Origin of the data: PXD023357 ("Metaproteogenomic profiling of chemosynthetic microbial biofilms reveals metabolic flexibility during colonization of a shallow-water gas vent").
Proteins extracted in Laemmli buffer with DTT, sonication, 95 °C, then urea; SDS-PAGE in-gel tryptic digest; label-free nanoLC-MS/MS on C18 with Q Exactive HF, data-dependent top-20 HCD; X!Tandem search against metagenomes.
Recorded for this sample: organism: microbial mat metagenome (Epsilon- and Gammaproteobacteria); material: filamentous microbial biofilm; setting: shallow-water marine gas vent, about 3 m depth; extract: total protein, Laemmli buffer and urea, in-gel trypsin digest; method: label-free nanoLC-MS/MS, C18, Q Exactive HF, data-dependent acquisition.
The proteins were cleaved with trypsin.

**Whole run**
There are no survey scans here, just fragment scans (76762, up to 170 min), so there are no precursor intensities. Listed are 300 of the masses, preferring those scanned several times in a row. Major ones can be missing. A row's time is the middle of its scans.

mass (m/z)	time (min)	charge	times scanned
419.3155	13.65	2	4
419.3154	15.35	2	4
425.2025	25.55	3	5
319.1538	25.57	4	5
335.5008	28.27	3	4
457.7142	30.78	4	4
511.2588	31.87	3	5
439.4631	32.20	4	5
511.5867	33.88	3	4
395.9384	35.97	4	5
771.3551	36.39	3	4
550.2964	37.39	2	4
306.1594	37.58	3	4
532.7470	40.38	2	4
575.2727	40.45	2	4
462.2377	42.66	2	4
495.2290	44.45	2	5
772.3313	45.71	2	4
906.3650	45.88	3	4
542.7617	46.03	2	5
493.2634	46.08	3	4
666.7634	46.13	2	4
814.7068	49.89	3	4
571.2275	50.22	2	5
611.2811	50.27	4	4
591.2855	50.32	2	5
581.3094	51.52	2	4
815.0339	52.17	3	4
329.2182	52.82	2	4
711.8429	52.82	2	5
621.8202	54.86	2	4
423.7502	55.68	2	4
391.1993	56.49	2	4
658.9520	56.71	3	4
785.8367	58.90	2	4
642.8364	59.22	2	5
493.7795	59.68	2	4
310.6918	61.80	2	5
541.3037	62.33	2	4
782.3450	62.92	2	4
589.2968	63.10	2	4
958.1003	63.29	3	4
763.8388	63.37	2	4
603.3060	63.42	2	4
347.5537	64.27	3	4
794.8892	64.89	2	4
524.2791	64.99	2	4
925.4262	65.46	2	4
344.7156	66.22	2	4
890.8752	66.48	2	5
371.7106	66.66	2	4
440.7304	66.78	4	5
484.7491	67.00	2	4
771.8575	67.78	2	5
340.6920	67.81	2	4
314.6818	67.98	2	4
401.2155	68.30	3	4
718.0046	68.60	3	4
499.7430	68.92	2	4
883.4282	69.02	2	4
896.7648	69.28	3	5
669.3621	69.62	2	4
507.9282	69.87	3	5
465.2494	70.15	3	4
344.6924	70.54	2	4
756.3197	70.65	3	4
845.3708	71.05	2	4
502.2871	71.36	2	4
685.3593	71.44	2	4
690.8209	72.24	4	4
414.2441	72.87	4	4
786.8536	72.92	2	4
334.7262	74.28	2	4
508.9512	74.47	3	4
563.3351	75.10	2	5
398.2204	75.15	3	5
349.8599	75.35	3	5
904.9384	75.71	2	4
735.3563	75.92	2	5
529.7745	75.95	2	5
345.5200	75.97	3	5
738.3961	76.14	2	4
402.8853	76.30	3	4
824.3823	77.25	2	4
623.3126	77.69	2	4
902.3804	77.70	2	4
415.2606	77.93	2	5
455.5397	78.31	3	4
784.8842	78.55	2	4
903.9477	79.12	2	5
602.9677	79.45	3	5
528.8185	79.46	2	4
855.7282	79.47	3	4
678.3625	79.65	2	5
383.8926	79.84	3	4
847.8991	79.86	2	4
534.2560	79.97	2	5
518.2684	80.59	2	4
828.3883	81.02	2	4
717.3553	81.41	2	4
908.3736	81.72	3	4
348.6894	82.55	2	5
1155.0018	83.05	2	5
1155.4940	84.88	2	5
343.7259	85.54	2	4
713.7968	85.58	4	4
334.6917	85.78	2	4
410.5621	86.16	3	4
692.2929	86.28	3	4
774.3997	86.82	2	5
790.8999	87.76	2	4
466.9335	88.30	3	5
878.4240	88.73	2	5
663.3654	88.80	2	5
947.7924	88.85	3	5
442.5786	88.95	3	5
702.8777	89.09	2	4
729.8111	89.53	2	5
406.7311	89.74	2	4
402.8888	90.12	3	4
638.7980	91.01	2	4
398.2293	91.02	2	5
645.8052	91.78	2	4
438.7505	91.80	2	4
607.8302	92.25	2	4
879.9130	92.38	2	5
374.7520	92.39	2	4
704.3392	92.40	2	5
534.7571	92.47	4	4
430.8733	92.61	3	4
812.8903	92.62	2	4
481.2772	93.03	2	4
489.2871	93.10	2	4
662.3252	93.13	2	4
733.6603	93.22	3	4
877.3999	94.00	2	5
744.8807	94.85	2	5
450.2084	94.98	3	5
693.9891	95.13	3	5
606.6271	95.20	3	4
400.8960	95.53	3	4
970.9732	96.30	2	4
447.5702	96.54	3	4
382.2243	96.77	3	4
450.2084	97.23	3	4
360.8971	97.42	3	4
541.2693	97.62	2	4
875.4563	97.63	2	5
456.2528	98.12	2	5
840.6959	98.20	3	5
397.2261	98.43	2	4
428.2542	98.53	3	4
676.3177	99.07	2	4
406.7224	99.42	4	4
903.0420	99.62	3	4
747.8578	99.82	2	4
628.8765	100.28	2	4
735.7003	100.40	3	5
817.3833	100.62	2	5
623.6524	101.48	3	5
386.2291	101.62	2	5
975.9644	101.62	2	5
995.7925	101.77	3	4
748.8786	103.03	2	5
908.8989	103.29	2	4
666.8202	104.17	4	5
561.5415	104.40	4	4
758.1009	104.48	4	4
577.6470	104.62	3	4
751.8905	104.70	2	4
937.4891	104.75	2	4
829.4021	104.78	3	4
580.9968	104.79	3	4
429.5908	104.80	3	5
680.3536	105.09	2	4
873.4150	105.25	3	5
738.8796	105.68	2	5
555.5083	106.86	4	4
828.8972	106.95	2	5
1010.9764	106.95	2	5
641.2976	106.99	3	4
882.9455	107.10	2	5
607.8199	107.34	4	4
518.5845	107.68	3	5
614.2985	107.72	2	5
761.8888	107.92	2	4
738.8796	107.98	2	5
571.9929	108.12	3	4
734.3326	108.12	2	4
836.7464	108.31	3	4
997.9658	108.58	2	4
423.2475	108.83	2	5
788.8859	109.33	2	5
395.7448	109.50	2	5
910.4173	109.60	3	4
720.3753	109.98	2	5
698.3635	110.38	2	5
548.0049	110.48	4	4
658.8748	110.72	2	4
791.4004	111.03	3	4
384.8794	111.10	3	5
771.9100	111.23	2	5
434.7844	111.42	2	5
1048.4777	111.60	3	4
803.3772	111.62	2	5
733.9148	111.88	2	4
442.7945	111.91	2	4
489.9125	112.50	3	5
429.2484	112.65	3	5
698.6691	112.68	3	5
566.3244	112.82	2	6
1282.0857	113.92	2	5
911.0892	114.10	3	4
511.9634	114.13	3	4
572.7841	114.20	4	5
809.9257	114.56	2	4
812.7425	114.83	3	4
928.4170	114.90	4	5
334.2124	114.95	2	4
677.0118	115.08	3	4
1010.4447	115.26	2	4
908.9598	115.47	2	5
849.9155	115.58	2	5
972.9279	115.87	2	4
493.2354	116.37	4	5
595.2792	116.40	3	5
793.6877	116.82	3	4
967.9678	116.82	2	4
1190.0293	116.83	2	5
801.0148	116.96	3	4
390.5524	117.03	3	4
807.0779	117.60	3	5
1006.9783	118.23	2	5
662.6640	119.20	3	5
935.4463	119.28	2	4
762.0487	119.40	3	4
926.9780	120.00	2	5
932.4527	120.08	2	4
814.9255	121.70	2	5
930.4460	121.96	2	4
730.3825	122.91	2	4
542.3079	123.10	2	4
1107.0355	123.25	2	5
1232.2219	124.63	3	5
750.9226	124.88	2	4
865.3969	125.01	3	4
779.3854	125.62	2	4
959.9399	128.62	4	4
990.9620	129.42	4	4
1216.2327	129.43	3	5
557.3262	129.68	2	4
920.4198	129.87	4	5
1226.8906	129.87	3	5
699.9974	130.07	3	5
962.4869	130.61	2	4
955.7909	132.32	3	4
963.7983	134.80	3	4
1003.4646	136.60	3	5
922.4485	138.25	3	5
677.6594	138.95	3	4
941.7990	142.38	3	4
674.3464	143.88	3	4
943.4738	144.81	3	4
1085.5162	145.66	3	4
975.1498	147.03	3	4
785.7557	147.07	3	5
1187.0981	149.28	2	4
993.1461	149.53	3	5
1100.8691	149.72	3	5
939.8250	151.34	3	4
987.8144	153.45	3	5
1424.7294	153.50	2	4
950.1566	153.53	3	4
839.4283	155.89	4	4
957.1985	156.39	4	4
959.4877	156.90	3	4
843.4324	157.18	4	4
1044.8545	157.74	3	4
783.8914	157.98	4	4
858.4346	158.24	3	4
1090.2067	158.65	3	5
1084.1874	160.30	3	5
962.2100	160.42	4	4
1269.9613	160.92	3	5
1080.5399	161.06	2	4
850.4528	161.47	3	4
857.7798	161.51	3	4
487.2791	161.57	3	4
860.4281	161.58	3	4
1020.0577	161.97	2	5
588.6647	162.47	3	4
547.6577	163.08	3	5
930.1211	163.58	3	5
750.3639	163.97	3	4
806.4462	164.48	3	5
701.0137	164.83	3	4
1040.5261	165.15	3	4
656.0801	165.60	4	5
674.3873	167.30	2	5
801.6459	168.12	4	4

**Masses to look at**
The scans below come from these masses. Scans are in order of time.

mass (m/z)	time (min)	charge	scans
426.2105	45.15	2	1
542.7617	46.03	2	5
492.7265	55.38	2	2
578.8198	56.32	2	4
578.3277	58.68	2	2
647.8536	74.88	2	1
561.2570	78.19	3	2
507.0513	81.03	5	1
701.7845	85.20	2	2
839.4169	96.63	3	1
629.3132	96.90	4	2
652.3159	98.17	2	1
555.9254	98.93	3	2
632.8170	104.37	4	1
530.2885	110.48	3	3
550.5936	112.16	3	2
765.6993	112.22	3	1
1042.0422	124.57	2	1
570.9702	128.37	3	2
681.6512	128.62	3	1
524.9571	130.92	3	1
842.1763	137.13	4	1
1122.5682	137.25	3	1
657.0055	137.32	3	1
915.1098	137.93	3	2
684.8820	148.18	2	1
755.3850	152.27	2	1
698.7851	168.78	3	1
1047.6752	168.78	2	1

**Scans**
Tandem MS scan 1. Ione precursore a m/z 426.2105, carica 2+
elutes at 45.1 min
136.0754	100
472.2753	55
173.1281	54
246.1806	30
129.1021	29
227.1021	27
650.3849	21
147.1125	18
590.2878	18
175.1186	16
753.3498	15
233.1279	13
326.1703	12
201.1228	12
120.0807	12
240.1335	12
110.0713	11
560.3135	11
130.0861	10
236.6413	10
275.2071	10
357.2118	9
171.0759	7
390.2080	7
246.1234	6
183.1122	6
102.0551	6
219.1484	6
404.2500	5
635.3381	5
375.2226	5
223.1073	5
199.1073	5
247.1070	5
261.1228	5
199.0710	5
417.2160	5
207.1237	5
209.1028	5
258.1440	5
Peaks accounted for: y1 +K = 147.1125; y2 +V = 246.1806; y3 +E = 375.2226; y4 +P = 472.2753; y4^2 = 236.6413; y5 +Y = 635.3381; y1-18 = 129.1021; y1-17 = 130.0861; y3-18 = 357.2118; b2-18 = 199.0710; a1 = 102.0551; internal-PE-28 = 199.1073; internal-PE = 227.1021; internal-YP-28 = 233.1279; internal-YP = 261.1228; internal-PEV = 326.1703; Y immonium = 136.0754
Top hit: ESYPEVK
P(correct): 0.95

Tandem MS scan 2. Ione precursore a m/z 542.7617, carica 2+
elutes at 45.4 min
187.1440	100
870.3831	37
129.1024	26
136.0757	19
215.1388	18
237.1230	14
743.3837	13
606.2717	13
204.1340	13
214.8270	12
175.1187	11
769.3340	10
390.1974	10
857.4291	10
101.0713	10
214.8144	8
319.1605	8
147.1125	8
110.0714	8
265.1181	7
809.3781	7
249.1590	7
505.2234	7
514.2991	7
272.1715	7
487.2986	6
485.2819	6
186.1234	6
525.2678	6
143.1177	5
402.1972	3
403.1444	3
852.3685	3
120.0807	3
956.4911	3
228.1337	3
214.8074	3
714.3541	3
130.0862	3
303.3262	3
Peaks accounted for: y1 +K = 147.1125; y2 +G = 204.1340; y4 +GE = 390.1974; y5 +D = 505.2234; y6 +T = 606.2717; y7 +Y = 769.3340; y8 +T = 870.3831; b2 +TI = 215.1388; y1-18 = 129.1024; y1-17 = 130.0862; y2-18 = 186.1234; y8-18 = 852.3685; a2 = 187.1440; internal-TY-28 = 237.1230; internal-TY = 265.1181; internal-TDGE = 403.1444; Y immonium = 136.0757
Top hit: TITYTDGEGK
P(correct): 0.99

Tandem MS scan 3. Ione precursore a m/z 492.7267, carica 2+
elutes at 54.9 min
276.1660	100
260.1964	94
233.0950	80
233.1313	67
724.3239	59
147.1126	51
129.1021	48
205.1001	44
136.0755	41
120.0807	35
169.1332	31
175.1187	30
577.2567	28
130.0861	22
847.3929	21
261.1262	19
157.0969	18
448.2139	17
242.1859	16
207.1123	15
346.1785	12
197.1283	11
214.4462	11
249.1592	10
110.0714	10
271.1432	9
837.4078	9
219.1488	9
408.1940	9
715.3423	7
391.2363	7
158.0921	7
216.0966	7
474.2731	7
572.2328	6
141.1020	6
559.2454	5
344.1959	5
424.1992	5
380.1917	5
Peaks accounted for: y1 +R = 175.1187; y2 +T = 276.1660; y4 +GD = 448.2139; y5 +E = 577.2567; y6 +F = 724.3239; y7 +L = 837.4078; b2 +M[Oxidation]L = 261.1262; b3 +F = 408.1940; y1-17 = 158.0921; y4-17^2 = 216.0966; y5-18 = 559.2454; b2-64 = 197.1283; b3-64 = 344.1959; a2 = 233.1313; F immonium = 120.0807
Top hit: M[Oxidation]LFEGDTR
P(correct): 0.99

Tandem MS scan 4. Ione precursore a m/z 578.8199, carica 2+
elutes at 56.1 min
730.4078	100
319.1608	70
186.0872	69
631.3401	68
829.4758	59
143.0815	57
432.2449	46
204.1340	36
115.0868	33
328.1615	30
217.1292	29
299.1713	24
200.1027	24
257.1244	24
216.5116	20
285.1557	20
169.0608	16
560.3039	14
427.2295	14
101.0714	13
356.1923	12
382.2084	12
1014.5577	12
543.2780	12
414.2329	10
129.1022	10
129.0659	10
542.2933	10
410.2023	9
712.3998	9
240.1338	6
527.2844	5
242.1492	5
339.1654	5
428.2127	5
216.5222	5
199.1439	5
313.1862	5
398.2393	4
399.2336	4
Peaks accounted for: y2 +GK = 204.1340; y3 +N[Deamidated] = 319.1608; y4 +L = 432.2449; y5 +Q = 560.3039; y6 +A = 631.3401; y7 +V = 730.4078; y8 +V = 829.4758; y10 +GQ = 1014.5577; b2 +AA = 143.0815; b3 +G = 200.1027; b4 +Q = 328.1615; b5 +V = 427.2295; y1-18 = 129.1022; y4-18 = 414.2329; y5-17 = 543.2780; b5-17 = 410.2023; a2 = 115.0868; a5 = 399.2336; internal-AG = 129.0659; internal-GQ = 186.0872; internal-VV = 199.1439; internal-QL = 242.1492; internal-AGQ = 257.1244; internal-GQV = 285.1557; internal-VAQ = 299.1713; internal-AQL = 313.1862; internal-AGQV = 356.1923; internal-QVVA = 398.2393; internal-AQLN[Deamidated] = 428.2127; Q immonium = 101.0714
Top hit: AAGQVVAQLN[Deamidated]GK
P(correct): 0.50
Other possibilities: AAGQVVAQIN[Deamidated]GK (prob. 0.50)
The sequence fits with Ile and with Leu.

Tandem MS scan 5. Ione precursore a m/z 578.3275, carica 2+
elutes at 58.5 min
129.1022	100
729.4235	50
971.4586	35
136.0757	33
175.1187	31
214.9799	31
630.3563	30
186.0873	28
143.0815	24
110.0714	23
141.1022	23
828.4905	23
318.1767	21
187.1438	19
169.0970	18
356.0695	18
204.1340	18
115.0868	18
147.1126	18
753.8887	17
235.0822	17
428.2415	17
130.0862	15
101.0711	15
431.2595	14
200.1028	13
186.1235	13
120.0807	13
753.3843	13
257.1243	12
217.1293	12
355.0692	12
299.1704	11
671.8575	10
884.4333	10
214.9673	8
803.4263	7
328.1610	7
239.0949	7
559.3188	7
Peaks accounted for: y1 +K = 147.1126; y2 +G = 204.1340; y3 +N = 318.1767; y4 +L = 431.2595; y5 +Q = 559.3188; y6 +A = 630.3563; y7 +V = 729.4235; y8 +V = 828.4905; b2 +AA = 143.0815; b3 +G = 200.1028; b4 +Q = 328.1610; y1-18 = 129.1022; y1-17 = 130.0862; y2-18 = 186.1235; a2 = 115.0868; internal-AGQ = 257.1243; internal-VAQ = 299.1704; Q immonium = 101.0711
Top hit: AAGQVVAQLNGK
P(correct): 0.50
Other possibilities: AAGQVVAQINGK (prob. 0.50)
The sequence fits with Ile and with Leu.

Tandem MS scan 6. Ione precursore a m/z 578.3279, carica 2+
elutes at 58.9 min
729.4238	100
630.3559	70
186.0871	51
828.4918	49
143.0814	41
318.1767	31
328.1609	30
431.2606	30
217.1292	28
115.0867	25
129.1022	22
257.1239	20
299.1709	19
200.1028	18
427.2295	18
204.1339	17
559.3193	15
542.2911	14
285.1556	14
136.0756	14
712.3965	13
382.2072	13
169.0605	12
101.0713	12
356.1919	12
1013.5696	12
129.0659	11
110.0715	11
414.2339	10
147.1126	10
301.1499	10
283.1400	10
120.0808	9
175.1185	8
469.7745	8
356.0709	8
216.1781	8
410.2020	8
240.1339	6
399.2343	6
Peaks accounted for: y1 +K = 147.1126; y2 +G = 204.1339; y3 +N = 318.1767; y4 +L = 431.2606; y5 +Q = 559.3193; y6 +A = 630.3559; y7 +V = 729.4238; y8 +V = 828.4918; y10 +GQ = 1013.5696; b2 +AA = 143.0814; b3 +G = 200.1028; b4 +Q = 328.1609; b5 +V = 427.2295; y1-18 = 129.1022; y3-17 = 301.1499; y4-17 = 414.2339; y5-17 = 542.2911; y7-17 = 712.3965; b5-17 = 410.2020; a2 = 115.0867; a5 = 399.2343; internal-AG = 129.0659; internal-GQ = 186.0871; internal-AGQ = 257.1239; internal-GQV = 285.1556; internal-VAQ = 299.1709; internal-QLN = 356.1919; Q immonium = 101.0713
Top hit: AAGQVVAQLNGK
P(correct): 0.50
Other possibilities: AAGQVVAQINGK (prob. 0.50)
The sequence fits with Ile and with Leu.

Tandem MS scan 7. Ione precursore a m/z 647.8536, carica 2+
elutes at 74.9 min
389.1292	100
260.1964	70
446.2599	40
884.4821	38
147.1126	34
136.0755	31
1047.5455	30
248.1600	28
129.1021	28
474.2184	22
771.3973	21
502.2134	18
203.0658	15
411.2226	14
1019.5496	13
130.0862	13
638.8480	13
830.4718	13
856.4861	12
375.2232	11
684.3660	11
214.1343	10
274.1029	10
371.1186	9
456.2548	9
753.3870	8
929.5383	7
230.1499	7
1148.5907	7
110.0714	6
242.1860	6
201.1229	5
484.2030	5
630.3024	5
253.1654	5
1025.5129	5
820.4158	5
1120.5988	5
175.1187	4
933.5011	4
Peaks accounted for: y1 +K = 147.1126; y2 +T = 248.1600; y3 +Y = 411.2226; y9 = 1025.5129; b4 = 456.2548; b6 +VE = 684.3660; b7 +S = 771.3973; b8 +L = 884.4821; b9 +Y = 1047.5455; b10 +T = 1148.5907; y1-18 = 129.1021; y1-17 = 130.0862; y2-18 = 230.1499; b2-17 = 253.1654; b7-18 = 753.3870; a8 = 856.4861; a9 = 1019.5496; a10 = 1120.5988; precursor-18^2 = 638.8480; Y immonium = 136.0755
Top hit: LRADVESLYTK
P(correct): 0.99

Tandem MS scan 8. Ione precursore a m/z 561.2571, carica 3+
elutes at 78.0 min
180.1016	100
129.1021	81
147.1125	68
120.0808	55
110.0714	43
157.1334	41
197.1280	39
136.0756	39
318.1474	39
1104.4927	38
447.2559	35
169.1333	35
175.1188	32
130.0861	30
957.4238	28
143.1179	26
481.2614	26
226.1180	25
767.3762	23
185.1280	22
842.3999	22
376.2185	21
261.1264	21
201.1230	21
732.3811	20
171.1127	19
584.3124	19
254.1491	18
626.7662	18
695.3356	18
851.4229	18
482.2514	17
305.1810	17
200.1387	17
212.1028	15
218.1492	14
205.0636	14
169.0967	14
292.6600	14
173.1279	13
Peaks accounted for: y1 +K = 147.1125; y2 +A = 218.1492; y3 +S = 305.1810; y4 +A = 376.2185; y5 +A = 447.2559; y6 +H = 584.3124; y6^2 = 292.6600; y8 +EE = 842.3999; y9 +D = 957.4238; y10 +F = 1104.4927; b2 +IM[Oxidation] = 261.1264; b3 +G = 318.1474; y1-18 = 129.1021; y1-17 = 130.0861; y2-18 = 200.1387; y2-17 = 201.1230; y4-17^2 = 180.1016; b2-64 = 197.1280; b3-64 = 254.1491; internal-GL-28 = 143.1179; internal-GL = 171.1127; internal-M[Oxidation]G = 205.0636; H immonium = 110.0714; F immonium = 120.0808
Top hit: IM[Oxidation]GLM[Oxidation]FDEEHAASAK
P(correct): 0.99

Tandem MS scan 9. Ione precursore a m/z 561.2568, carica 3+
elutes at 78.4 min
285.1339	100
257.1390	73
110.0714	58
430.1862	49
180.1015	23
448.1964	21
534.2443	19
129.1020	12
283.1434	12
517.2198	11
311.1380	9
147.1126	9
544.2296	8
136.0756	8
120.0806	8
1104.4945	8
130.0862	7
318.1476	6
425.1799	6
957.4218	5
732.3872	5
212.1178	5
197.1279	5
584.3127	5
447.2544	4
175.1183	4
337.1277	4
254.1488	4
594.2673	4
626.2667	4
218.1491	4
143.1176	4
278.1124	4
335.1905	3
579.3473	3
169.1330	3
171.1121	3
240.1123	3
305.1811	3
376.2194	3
Same precursor as scan 8 and at about the same time. The peaks in common include that scan's y1, y2, y3, y4, y5, y6, y9 and y10.
Peaks accounted for: y1 +K = 147.1126; y2 +A = 218.1491; y3 +S = 305.1811; y4 +A = 376.2194; y5 +A = 447.2544; y6 +H = 584.3127; y9 +DEE = 957.4218; y10 +F = 1104.4945; y11^2 +M[Oxidation] = 626.2667; b3 +IM[Oxidation]G = 318.1476; y1-18 = 129.1020; y1-17 = 130.0862; y4-17^2 = 180.1015; y11-64^2 = 594.2673; b2-64 = 197.1279; b3-64 = 254.1488; H immonium = 110.0714; F immonium = 120.0806
Top hit: IM[Oxidation]GLM[Oxidation]FDEEHAASAK
P(correct): 0.98

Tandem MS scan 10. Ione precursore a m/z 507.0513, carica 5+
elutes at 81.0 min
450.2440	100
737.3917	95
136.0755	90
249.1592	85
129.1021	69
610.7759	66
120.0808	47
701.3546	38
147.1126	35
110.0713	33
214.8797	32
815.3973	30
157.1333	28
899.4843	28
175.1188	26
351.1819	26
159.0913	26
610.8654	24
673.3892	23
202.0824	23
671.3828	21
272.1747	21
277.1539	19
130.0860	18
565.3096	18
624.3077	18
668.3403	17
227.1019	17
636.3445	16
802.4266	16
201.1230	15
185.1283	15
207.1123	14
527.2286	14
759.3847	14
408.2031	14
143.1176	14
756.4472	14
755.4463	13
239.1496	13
Peaks accounted for: y1 +R = 175.1188; y6 = 701.3546; y6^2 = 351.1819; y7 +N = 815.3973; y7^2 = 408.2031; b4 = 527.2286; b10^2 = 610.7759; H immonium = 110.0713; W immonium = 159.0913
Top hit: HLM[Oxidation]EISQNHNPVWINPDDAKR selected as M+1
P(correct): 0.80

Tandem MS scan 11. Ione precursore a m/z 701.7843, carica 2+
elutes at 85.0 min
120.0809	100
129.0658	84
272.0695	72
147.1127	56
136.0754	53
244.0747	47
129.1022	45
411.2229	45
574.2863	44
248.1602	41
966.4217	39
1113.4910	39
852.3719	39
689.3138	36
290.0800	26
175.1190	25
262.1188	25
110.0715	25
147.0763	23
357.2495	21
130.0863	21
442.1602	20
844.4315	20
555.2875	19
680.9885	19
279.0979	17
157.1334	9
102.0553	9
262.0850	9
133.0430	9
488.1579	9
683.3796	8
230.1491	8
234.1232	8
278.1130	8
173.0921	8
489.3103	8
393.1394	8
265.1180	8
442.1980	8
Peaks accounted for: y1 +K = 147.1127; y2 +T = 248.1602; y3 +Y = 411.2229; y4 +Y = 574.2863; y5 +D = 689.3138; y6 +Y = 852.3719; y7 +N = 966.4217; y8 +F = 1113.4910; b2 +EC[Carbamidomethyl] = 290.0800; y1-18 = 129.1022; y1-17 = 130.0863; y2-18 = 230.1491; b2-18 = 272.0695; a1 = 102.0553; a2 = 262.0850; internal-FN-28 = 234.1232; internal-FN = 262.1188; internal-YT = 265.1180; internal-NY = 278.1130; internal-YD = 279.0979; internal-NYD = 393.1394; internal-YDY = 442.1602; F immonium = 120.0809; C(cam) immonium = 133.0430; Y immonium = 136.0754
Top hit: EC[Carbamidomethyl]FNYDYYTK
P(correct): 0.99

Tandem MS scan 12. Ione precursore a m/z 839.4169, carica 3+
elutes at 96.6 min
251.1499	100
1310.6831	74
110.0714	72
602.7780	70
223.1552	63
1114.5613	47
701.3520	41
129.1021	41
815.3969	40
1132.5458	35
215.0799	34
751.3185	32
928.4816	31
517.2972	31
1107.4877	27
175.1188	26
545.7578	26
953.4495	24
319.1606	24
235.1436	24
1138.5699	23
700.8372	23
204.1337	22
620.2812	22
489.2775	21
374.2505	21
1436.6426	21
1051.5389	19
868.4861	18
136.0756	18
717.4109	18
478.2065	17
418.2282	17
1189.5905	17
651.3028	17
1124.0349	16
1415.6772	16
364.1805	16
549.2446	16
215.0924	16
Peaks accounted for: y1 +R = 175.1188; y3 +AK = 374.2505; y4 +D = 489.2775; y6 +PD = 701.3520; y7 +N = 815.3969; y8 +I = 928.4816; y9 +W = 1114.5613; y11 +PV = 1310.6831; y19^2 = 1132.5458; b2 +HL = 251.1499; b8 = 953.4495; b9^2 +H = 545.7578; b10^2 +N = 602.7780; b11^2 +P = 651.3028; b12^2 +V = 700.8372; y19-17^2 = 1124.0349; b3-18 = 364.1805; a2 = 223.1552; H immonium = 110.0714
Top hit: HLMEISQNHNPVWINPDDAKR selected as M+2
P(correct): 0.99

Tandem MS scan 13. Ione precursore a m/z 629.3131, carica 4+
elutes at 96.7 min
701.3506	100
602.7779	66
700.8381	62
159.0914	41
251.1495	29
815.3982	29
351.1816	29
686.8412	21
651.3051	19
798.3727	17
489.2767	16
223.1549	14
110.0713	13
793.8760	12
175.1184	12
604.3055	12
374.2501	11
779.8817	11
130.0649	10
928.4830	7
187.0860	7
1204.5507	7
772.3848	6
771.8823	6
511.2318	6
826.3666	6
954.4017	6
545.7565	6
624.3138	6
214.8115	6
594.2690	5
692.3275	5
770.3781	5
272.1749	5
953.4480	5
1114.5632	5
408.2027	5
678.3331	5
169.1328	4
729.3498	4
Peaks accounted for: y1 +R = 175.1184; y3 +AK = 374.2501; y4 +D = 489.2767; y5 +D = 604.3055; y6 +P = 701.3506; y6^2 = 351.1816; y7 +N = 815.3982; y7^2 = 408.2027; y8 +I = 928.4830; y9 +W = 1114.5632; b2 +HL = 251.1495; b4 +ME = 511.2318; b5 +I = 624.3138; b8 +SQN = 953.4480; b9^2 +H = 545.7565; b10 +N = 1204.5507; b10^2 = 602.7779; b11^2 +P = 651.3051; b12^2 +V = 700.8381; b13^2 +W = 793.8760; y7-17 = 798.3727; y13-18^2 = 772.3848; b10-17^2 = 594.2690; b12-17^2 = 692.3275; a2 = 223.1549; H immonium = 110.0713; W immonium = 159.0914
Top hit: HLMEISQNHNPVWINPDDAKR
P(correct): 0.99

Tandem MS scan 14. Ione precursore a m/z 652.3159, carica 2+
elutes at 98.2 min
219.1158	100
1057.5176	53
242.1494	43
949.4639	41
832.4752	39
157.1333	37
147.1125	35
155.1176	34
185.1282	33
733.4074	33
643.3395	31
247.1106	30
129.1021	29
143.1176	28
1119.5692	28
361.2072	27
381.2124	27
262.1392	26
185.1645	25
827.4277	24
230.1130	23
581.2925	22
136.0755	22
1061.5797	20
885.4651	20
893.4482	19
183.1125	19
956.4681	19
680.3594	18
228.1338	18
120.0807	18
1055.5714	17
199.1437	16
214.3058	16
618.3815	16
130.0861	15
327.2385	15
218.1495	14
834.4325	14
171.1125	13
Peaks accounted for: y1 +K = 147.1125; y2 +A = 218.1495; y3 +Y = 381.2124; y5 +AE = 581.2925; y6 +V = 680.3594; y7 +F = 827.4277; y8 +E = 956.4681; y9 +T = 1057.5176; b2 +M[Oxidation]V = 247.1106; y1-18 = 129.1021; y1-17 = 130.0861; b2-64 = 183.1125; a2 = 219.1158; F immonium = 120.0807; Y immonium = 136.0755
Top hit: M[Oxidation]VTEFVAEYAK
P(correct): 0.99

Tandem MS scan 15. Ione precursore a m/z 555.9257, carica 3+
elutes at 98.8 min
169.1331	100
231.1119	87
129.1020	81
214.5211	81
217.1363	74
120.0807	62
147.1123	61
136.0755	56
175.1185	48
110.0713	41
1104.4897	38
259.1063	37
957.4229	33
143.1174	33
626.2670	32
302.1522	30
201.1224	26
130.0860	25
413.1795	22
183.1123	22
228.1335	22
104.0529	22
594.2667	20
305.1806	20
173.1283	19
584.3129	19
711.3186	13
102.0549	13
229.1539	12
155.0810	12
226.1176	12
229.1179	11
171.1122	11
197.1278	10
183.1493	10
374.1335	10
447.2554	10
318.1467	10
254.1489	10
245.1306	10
Against scan 9, the neutral mass is about 15.99 Da lighter. Recurring here: scan 9's y1, y3, y5, y6, y9, y10 and y11^2. Shifted by that mass: scan 9's b3 to 302.1522.
Peaks accounted for: y1 +K = 147.1123; y3 +SA = 305.1806; y5 +AA = 447.2554; y6 +H = 584.3129; y9 +DEE = 957.4229; y10 +F = 1104.4897; y11^2 +M[Oxidation] = 626.2670; y13^2 +GL = 711.3186; b2 +IM = 245.1306; b3 +G = 302.1522; y1-18 = 129.1020; y1-17 = 130.0860; y2-17 = 201.1224; y11-64^2 = 594.2667; a2 = 217.1363; internal-GL-28 = 143.1174; internal-GL = 171.1122; internal-GLM[Oxidation] = 318.1467; E immonium = 102.0549; M immonium = 104.0529; H immonium = 110.0713; F immonium = 120.0807
Top hit: IMGLM[Oxidation]FDEEHAASAK
P(correct): 0.99

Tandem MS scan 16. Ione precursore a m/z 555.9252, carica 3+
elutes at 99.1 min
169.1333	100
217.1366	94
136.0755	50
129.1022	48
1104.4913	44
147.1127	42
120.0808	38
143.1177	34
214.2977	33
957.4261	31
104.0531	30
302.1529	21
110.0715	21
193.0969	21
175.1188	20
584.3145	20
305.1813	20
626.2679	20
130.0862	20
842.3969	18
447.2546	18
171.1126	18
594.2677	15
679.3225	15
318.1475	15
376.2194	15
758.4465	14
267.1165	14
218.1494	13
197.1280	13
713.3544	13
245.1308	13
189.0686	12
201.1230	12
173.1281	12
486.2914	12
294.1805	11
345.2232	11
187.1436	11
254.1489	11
Same precursor as scan 15 and at about the same time. The peaks in common include scan 15's b3, y1, y3, y5, y6, y9, y10 and y11^2.
Peaks accounted for: y1 +K = 147.1127; y2 +A = 218.1494; y3 +S = 305.1813; y4 +A = 376.2194; y5 +A = 447.2546; y6 +H = 584.3145; y7 +E = 713.3544; y8 +E = 842.3969; y9 +D = 957.4261; y10 +F = 1104.4913; y11^2 +M[Oxidation] = 626.2679; b2 +IM = 245.1308; b3 +G = 302.1529; y1-18 = 129.1022; y1-17 = 130.0862; y2-17 = 201.1230; y11-64^2 = 594.2677; a2 = 217.1366; internal-GL-28 = 143.1177; internal-GL = 171.1126; internal-MG = 189.0686; internal-GLM[Oxidation] = 318.1475; M immonium = 104.0531; H immonium = 110.0715; F immonium = 120.0808
Top hit: IMGLM[Oxidation]FDEEHAASAK
P(correct): 0.99

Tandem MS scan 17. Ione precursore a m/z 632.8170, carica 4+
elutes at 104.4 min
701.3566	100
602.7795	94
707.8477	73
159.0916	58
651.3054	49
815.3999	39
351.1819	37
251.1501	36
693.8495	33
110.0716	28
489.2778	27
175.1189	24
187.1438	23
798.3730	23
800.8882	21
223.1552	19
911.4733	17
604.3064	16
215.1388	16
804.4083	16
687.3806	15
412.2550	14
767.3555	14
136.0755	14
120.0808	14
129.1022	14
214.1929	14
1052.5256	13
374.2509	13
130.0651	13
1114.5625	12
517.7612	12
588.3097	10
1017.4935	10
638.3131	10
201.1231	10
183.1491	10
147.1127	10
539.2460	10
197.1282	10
Peaks accounted for: none
Top hit: no confident match

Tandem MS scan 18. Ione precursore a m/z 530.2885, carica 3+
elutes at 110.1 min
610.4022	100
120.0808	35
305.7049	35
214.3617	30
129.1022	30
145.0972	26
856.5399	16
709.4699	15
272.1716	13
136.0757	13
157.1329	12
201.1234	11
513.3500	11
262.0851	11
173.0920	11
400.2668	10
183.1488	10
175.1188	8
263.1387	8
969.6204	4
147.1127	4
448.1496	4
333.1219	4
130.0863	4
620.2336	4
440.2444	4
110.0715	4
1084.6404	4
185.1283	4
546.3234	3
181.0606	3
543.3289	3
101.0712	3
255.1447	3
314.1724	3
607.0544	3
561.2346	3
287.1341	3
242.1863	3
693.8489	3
Peaks accounted for: y1 +R = 175.1188; y2 +P = 272.1716; y3 +K = 400.2668; y4 +L = 513.3500; y5 +P = 610.4022; y5^2 = 305.7049; y6 +V = 709.4699; y7 +F = 856.5399; y8 +I = 969.6204; y9 +D = 1084.6404; b2 +TA = 173.0920; b3 +N = 287.1341; b6 +M[Oxidation]AD = 620.2336; y2-17 = 255.1447; a2 = 145.0972; internal-LK = 242.1863; internal-NM[Oxidation] = 262.0851; internal-ANM[Oxidation] = 333.1219; internal-NM[Oxidation]AD = 448.1496; F immonium = 120.0808
Top hit: TANM[Oxidation]ADIFVPLKPR
P(correct): 0.99

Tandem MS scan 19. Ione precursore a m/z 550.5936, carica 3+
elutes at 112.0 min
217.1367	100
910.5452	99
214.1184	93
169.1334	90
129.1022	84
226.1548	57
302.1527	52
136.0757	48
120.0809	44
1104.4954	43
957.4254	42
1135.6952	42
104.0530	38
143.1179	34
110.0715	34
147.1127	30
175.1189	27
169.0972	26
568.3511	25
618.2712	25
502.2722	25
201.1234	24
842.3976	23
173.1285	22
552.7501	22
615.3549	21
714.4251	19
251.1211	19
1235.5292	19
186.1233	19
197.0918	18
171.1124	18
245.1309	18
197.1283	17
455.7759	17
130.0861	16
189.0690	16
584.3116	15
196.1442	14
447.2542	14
Compared with scan 16, the neutral mass is about 15.99 Da lighter. Recurring here: scan 16's b2, b3, y1, y5, y6, y8, y9 and y10. Shifted by that mass, divided by the ion's charge: scan 16's y11^2 to 618.2712.
Peaks accounted for: y1 +K = 147.1127; y5 = 447.2542; y6 +H = 584.3116; y8 +EE = 842.3976; y9 +D = 957.4254; y10 +F = 1104.4954; y10^2 = 552.7501; y11 +M = 1235.5292; y11^2 = 618.2712; b2 +IM = 245.1309; b3 +G = 302.1527; y1-18 = 129.1022; y1-17 = 130.0861; y2-17 = 201.1234; a2 = 217.1367; M immonium = 104.0530; H immonium = 110.0715; F immonium = 120.0809
Top hit: IMGLMFDEEHAASAK
P(correct): 0.99

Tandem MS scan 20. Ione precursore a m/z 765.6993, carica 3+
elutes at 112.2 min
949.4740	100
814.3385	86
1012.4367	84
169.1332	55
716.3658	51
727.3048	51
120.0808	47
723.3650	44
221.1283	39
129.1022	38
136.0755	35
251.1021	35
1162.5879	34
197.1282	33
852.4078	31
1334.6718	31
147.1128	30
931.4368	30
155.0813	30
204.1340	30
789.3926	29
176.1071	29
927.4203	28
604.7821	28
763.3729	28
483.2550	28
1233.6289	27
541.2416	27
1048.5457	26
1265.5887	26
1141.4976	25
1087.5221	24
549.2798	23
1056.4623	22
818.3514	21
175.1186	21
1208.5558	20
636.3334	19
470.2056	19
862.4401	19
Peaks accounted for: y1 +K = 147.1128; y2 +G = 204.1340; y6 = 636.3334; y7 +S = 723.3650; y8 +E = 852.4078; y9 +C[Carbamidomethyl] = 1012.4367; y11 +PV = 1208.5558; y11^2 = 604.7821; y12 +G = 1265.5887; b8 = 818.3514; b9 +I = 931.4368; b11 +VG = 1087.5221; y1-18 = 129.1022; F immonium = 120.0808
Top hit: EGETSKADIVGPVC[Carbamidomethyl]ESGDFLGK
P(correct): 0.90

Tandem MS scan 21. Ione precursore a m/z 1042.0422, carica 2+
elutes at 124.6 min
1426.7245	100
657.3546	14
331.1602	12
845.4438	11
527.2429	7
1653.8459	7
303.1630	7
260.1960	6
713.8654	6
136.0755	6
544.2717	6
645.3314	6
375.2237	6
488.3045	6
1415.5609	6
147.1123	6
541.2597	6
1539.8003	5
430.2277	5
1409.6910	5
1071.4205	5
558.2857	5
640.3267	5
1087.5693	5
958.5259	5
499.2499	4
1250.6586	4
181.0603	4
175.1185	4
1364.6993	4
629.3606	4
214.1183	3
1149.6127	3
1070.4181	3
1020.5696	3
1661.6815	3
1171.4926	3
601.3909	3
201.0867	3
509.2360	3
Peaks accounted for: y1 +R = 175.1185; y5 = 645.3314; y7 +SI = 845.4438; y8 +I = 958.5259; y9 +E = 1087.5693; y12 +PNQ = 1426.7245; y12^2 = 713.8654; y13 +I = 1539.8003; y14 +N = 1653.8459; b4 = 331.1602; b5 +V = 430.2277; b6 +N = 544.2717; b7 +I = 657.3546; y12-17 = 1409.6910; b6-17 = 527.2429; b7-17 = 640.3267; a4 = 303.1630; a7 = 629.3606; internal-VN = 214.1183
Top hit: SSGVVNIPNQEISINEINR
P(correct): 0.99

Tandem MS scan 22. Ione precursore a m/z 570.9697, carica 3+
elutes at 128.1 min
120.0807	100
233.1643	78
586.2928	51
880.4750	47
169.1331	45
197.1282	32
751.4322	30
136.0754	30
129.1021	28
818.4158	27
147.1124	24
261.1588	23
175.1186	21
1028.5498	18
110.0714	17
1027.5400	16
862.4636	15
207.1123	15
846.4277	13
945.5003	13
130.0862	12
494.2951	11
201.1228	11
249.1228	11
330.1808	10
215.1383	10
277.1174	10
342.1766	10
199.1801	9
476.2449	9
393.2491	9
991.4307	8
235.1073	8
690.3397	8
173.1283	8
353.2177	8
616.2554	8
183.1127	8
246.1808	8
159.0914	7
Peaks accounted for: y1 +R = 175.1186; y6 = 818.4158; y8 +PI = 1028.5498; b5 = 586.2928; b6^2 +P = 342.1766; b2-17^2 = 120.0807; Y immonium = 136.0754
Top hit: VRTDNPPIGYLYFR
P(correct): 0.70

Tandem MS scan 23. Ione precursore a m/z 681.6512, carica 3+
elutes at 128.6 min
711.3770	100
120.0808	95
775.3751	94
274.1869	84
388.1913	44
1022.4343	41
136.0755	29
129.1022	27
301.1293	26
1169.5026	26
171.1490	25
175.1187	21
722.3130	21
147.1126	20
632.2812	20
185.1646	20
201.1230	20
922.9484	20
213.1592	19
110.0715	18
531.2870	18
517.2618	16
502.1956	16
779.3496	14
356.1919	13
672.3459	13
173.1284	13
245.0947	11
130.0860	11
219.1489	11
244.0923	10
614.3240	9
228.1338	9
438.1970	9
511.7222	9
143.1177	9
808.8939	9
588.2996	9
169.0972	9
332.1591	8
Peaks accounted for: y1 +R = 175.1187; y2 +V = 274.1869; y7 = 775.3751; y7^2 = 388.1913; b2 +YH = 301.1293; b5 +PAY = 632.2812; b6 +F = 779.3496; b8 +QD = 1022.4343; b8^2 = 511.7222; b9 +F = 1169.5026; internal-PA = 169.0972; internal-QD = 244.0923; internal-PAY = 332.1591; internal-PMSAD = 502.1956; internal-PAYFQD = 722.3130; H immonium = 110.0715; F immonium = 120.0808; Y immonium = 136.0755
Top hit: YHPAYFQDFVPMSADVR
P(correct): 0.99

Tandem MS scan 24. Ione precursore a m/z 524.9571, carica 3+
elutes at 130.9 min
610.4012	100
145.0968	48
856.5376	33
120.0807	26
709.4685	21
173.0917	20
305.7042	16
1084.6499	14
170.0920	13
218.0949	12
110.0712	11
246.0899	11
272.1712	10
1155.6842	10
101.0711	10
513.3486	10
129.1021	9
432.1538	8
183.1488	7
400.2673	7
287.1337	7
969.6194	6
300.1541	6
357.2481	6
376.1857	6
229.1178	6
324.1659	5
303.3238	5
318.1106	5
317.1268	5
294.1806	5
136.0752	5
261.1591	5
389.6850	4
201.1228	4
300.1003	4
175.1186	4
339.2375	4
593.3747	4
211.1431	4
Against scan 18, this peptide measures about 15.99 Da lighter. Shared peaks include scan 18's y3, y4, y5, y5^2, y6, y7, y8 and y9.
Peaks accounted for: y1 +R = 175.1186; y2 +P = 272.1712; y3 +K = 400.2673; y4 +L = 513.3486; y5 +P = 610.4012; y5^2 = 305.7042; y6 +V = 709.4685; y7 +F = 856.5376; y8 +I = 969.6194; y9 +D = 1084.6499; y10 +A = 1155.6842; b2 +TA = 173.0917; b3 +N = 287.1337; y5-17 = 593.3747; a2 = 145.0968; internal-PL-28 = 183.1488; internal-DI-28 = 201.1228; internal-PL = 211.1431; internal-NM-28 = 218.0949; internal-DI = 229.1178; internal-NM = 246.0899; internal-IF = 261.1591; internal-ADI = 300.1541; internal-ANM = 317.1268; internal-MAD = 318.1106; internal-PLK = 339.2375; internal-DIF = 376.1857; internal-NMAD = 432.1538; F immonium = 120.0807
Top hit: TANMADIFVPLKPR
P(correct): 0.99

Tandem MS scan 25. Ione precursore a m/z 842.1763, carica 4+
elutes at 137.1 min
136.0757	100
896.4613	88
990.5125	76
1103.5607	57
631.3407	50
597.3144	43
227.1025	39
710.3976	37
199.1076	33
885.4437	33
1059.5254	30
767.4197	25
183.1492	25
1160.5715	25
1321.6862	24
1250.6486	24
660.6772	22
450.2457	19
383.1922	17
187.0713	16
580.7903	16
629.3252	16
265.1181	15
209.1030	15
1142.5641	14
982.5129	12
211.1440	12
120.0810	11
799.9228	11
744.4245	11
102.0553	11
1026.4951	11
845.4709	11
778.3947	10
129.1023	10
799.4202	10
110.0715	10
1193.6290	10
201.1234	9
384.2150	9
Peaks accounted for: none
Top hit: no reliable match

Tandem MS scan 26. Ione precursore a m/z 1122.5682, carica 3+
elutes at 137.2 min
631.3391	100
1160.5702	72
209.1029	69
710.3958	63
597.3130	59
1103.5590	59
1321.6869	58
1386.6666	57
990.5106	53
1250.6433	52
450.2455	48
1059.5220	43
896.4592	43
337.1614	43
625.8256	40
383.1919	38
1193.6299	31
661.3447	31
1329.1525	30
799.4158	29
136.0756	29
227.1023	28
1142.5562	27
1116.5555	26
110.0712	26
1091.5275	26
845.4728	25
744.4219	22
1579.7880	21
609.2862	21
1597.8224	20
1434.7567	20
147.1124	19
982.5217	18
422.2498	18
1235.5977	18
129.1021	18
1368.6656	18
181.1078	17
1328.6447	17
Peaks accounted for: none
Top hit: not identified

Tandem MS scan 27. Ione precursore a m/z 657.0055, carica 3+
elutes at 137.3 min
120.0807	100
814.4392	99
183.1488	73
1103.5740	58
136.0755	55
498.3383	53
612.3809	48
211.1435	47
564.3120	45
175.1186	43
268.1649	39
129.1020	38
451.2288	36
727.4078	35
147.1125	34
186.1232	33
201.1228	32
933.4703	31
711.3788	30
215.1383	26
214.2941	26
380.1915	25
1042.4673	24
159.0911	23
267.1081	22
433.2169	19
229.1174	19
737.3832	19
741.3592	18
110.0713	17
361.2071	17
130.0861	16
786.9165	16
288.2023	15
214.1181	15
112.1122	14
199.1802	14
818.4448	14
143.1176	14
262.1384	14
Peaks accounted for: y1 +R = 175.1186; y2 +I = 288.2023; y4 +PI = 498.3383; y5 +N = 612.3809; y6 +D = 727.4078; y7 +S = 814.4392; b2 +EH = 267.1081; b3 +L = 380.1915; b4 +A = 451.2288; b5 +I = 564.3120; b6 +F = 711.3788; b4-18 = 433.2169; internal-PI-28 = 183.1488; internal-LS = 201.1228; internal-PI = 211.1435; internal-DL = 229.1174; H immonium = 110.0713; F immonium = 120.0807
Top hit: EHLAIFTDDLSDNPIIR
P(correct): 0.99

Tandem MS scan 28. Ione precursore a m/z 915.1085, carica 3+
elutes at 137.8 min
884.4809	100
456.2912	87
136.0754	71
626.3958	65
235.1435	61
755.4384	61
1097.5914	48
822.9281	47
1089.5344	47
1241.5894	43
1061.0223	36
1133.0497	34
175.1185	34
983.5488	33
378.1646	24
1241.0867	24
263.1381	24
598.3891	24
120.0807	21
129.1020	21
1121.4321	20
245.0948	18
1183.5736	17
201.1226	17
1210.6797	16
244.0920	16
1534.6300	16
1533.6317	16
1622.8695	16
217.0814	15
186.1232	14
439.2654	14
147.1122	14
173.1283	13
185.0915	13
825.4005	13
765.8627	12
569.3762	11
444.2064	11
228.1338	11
Peaks accounted for: y1 +R = 175.1185; y4 +PAI = 456.2912; y5 +I = 569.3762; y6 +G = 626.3958; y7 +E = 755.4384; y15 = 1622.8695; y19^2 = 1061.0223; y20^2 +G = 1089.5344; y21^2 +S = 1133.0497; y22^2 +T = 1183.5736; y23^2 +D = 1241.0867; b2 +VY = 263.1381; b3 +D = 378.1646; b10 = 1121.4321; y4-17 = 439.2654; a2 = 235.1435; internal-TV-28 = 173.1283; internal-TV = 201.1226; internal-DT = 217.0814; internal-IN = 228.1338; Y immonium = 136.0754; y23^2 isotope = 1241.5894
Top hit: VYDTSGPYTDPTVEINVDEGIPAIR with a sodium ion in place of a proton (+21.982 Da); the site is not settled
P(correct): 0.40

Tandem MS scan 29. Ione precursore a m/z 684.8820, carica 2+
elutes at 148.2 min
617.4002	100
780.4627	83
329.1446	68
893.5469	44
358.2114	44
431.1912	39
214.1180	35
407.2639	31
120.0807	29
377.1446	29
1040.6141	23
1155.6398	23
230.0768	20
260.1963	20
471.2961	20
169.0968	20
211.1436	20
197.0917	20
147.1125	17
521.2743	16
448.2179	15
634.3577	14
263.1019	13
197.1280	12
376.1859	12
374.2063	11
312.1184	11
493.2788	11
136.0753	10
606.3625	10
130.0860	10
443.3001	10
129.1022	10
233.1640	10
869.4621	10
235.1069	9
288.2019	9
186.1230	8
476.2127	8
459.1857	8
Peaks accounted for: y1 +K = 147.1125; y2 +I = 260.1963; y3 +F = 407.2639; y5 +PL = 617.4002; y6 +Y = 780.4627; y7 +I = 893.5469; y8 +F = 1040.6141; y9 +D = 1155.6398; b2 +VN = 214.1180; b3 +D = 329.1446; b4 +F = 476.2127; y1-18 = 129.1022; y1-17 = 130.0860; b2-17 = 197.0917; b3-17 = 312.1184; b4-17 = 459.1857; a2 = 186.1230; a4 = 448.2179; internal-PL = 211.1436; internal-ND = 230.0768; internal-DF-28 = 235.1069; internal-DF = 263.1019; internal-PLF = 358.2114; internal-IYP = 374.2063; internal-DFI = 376.1859; internal-NDF = 377.1446; internal-PLFI = 471.2961; internal-FIYP = 521.2743; F immonium = 120.0807; Y immonium = 136.0753
Top hit: VNDFIYPLFIK
P(correct): 0.99

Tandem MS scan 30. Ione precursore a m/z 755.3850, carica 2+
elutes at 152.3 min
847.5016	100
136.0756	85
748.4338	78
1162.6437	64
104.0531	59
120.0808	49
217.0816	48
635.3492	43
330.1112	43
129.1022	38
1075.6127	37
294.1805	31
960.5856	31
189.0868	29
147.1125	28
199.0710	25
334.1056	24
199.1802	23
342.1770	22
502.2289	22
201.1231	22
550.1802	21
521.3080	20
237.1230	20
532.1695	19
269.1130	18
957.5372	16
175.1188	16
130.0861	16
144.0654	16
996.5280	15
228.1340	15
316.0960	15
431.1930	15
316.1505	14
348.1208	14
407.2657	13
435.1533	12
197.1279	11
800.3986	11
Peaks accounted for: y1 +K = 147.1125; y2 +F = 294.1805; y3 +L = 407.2657; y4 +N = 521.3080; y5 +N = 635.3492; y6 +L = 748.4338; y7 +V = 847.5016; y8 +I = 960.5856; b3 +DAM[Oxidation] = 334.1056; b5 +SE = 550.1802; y1-18 = 129.1022; y1-17 = 130.0861; b3-18 = 316.0960; b5-18 = 532.1695; internal-SE-28 = 189.0868; internal-SE-18 = 199.0710; internal-SE = 217.0816; internal-LN = 228.1340; internal-LNN = 342.1770; internal-AM[Oxidation]SE = 435.1533; M immonium = 104.0531; F immonium = 120.0808
Top hit: DAM[Oxidation]SEIVLNNLFK
P(correct): 0.99

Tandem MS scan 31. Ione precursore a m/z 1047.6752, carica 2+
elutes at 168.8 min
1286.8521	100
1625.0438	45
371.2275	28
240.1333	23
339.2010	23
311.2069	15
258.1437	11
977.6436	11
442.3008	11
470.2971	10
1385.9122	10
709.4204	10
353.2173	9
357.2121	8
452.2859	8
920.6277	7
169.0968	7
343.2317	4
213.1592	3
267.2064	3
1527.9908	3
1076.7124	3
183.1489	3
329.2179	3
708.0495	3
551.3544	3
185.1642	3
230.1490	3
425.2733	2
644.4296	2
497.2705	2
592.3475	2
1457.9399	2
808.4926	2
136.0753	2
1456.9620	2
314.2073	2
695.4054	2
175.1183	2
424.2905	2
Peaks accounted for: y1 +R = 175.1183; y8 = 920.6277; y9 +G = 977.6436; y10 +V = 1076.7124; y12 +PI = 1286.8521; y13 +V = 1385.9122; y14 +A = 1456.9620; y15 +A = 1527.9908; y16 +P = 1625.0438; b2 +IV = 213.1592; b3 +T = 314.2073; b4 +G = 371.2275; b5 +V = 470.2971; b8 +PAA = 709.4204; b9 +V = 808.4926; b4-18 = 353.2173; b5-18 = 452.2859; a2 = 185.1642; a4 = 343.2317; a5 = 442.3008; internal-PA = 169.0968; internal-PAA = 240.1333; internal-VTG = 258.1437; internal-VPAA = 339.2010; internal-VTGV = 357.2121
Top hit: IVTGVPAAVPIVGPPLVLILR
P(correct): 0.99

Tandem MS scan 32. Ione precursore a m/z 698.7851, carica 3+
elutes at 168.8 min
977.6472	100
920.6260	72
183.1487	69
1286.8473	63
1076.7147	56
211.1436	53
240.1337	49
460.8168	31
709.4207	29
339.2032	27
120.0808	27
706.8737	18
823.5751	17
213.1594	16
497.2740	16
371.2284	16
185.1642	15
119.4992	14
Same neutral mass as scan 31, at another charge and at about the same time. Shared peaks include scan 31's b2, b4, b8, y8, y9, y10 and y12.
Peaks accounted for: y7 = 823.5751; y8 +P = 920.6260; y8^2 = 460.8168; y9 +G = 977.6472; y10 +V = 1076.7147; y12 +PI = 1286.8473; b2 +IV = 213.1594; b4 +TG = 371.2284; b8 = 709.4207; a2 = 185.1642; internal-PI-28 = 183.1487; internal-PI = 211.1436; internal-PAA = 240.1337; internal-VPAA = 339.2032
Top hit: IVTGVPAAVPIVGPPLVLILR
P(correct): 0.90

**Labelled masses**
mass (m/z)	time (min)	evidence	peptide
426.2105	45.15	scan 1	ESYPEVK
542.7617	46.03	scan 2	TITYTDGEGK
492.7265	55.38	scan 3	M[Oxidation]LFEGDTR
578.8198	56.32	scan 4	AAGQVVAQLN[Deamidated]GK (I or L uncertain)
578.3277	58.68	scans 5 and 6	AAGQVVAQLNGK (I or L uncertain)
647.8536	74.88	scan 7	LRADVESLYTK
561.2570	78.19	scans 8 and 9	IM[Oxidation]GLM[Oxidation]FDEEHAASAK
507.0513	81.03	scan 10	HLM[Oxidation]EISQNHNPVWINPDDAKR selected as M+1 (uncertain)
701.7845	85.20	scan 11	EC[Carbamidomethyl]FNYDYYTK
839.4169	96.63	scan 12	HLMEISQNHNPVWINPDDAKR selected as M+2
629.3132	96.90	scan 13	HLMEISQNHNPVWINPDDAKR
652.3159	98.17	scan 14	M[Oxidation]VTEFVAEYAK
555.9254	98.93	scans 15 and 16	IMGLM[Oxidation]FDEEHAASAK
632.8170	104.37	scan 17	unassigned
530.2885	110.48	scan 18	TANM[Oxidation]ADIFVPLKPR
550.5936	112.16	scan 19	IMGLMFDEEHAASAK
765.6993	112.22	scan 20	EGETSKADIVGPVC[Carbamidomethyl]ESGDFLGK
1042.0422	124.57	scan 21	SSGVVNIPNQEISINEINR
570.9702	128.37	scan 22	VRTDNPPIGYLYFR (uncertain)
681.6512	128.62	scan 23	YHPAYFQDFVPMSADVR
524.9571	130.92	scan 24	TANMADIFVPLKPR
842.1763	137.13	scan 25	unassigned
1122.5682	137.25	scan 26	unassigned
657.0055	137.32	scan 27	EHLAIFTDDLSDNPIIR
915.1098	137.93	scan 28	VYDTSGPYTDPTVEINVDEGIPAIR, carrying a sodium ion in place of a proton (+21.982 Da) at an undetermined site (only a guess)
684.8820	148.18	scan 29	VNDFIYPLFIK
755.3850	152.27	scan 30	DAM[Oxidation]SEIVLNNLFK
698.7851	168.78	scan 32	IVTGVPAAVPIVGPPLVLILR
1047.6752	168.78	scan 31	IVTGVPAAVPIVGPPLVLILR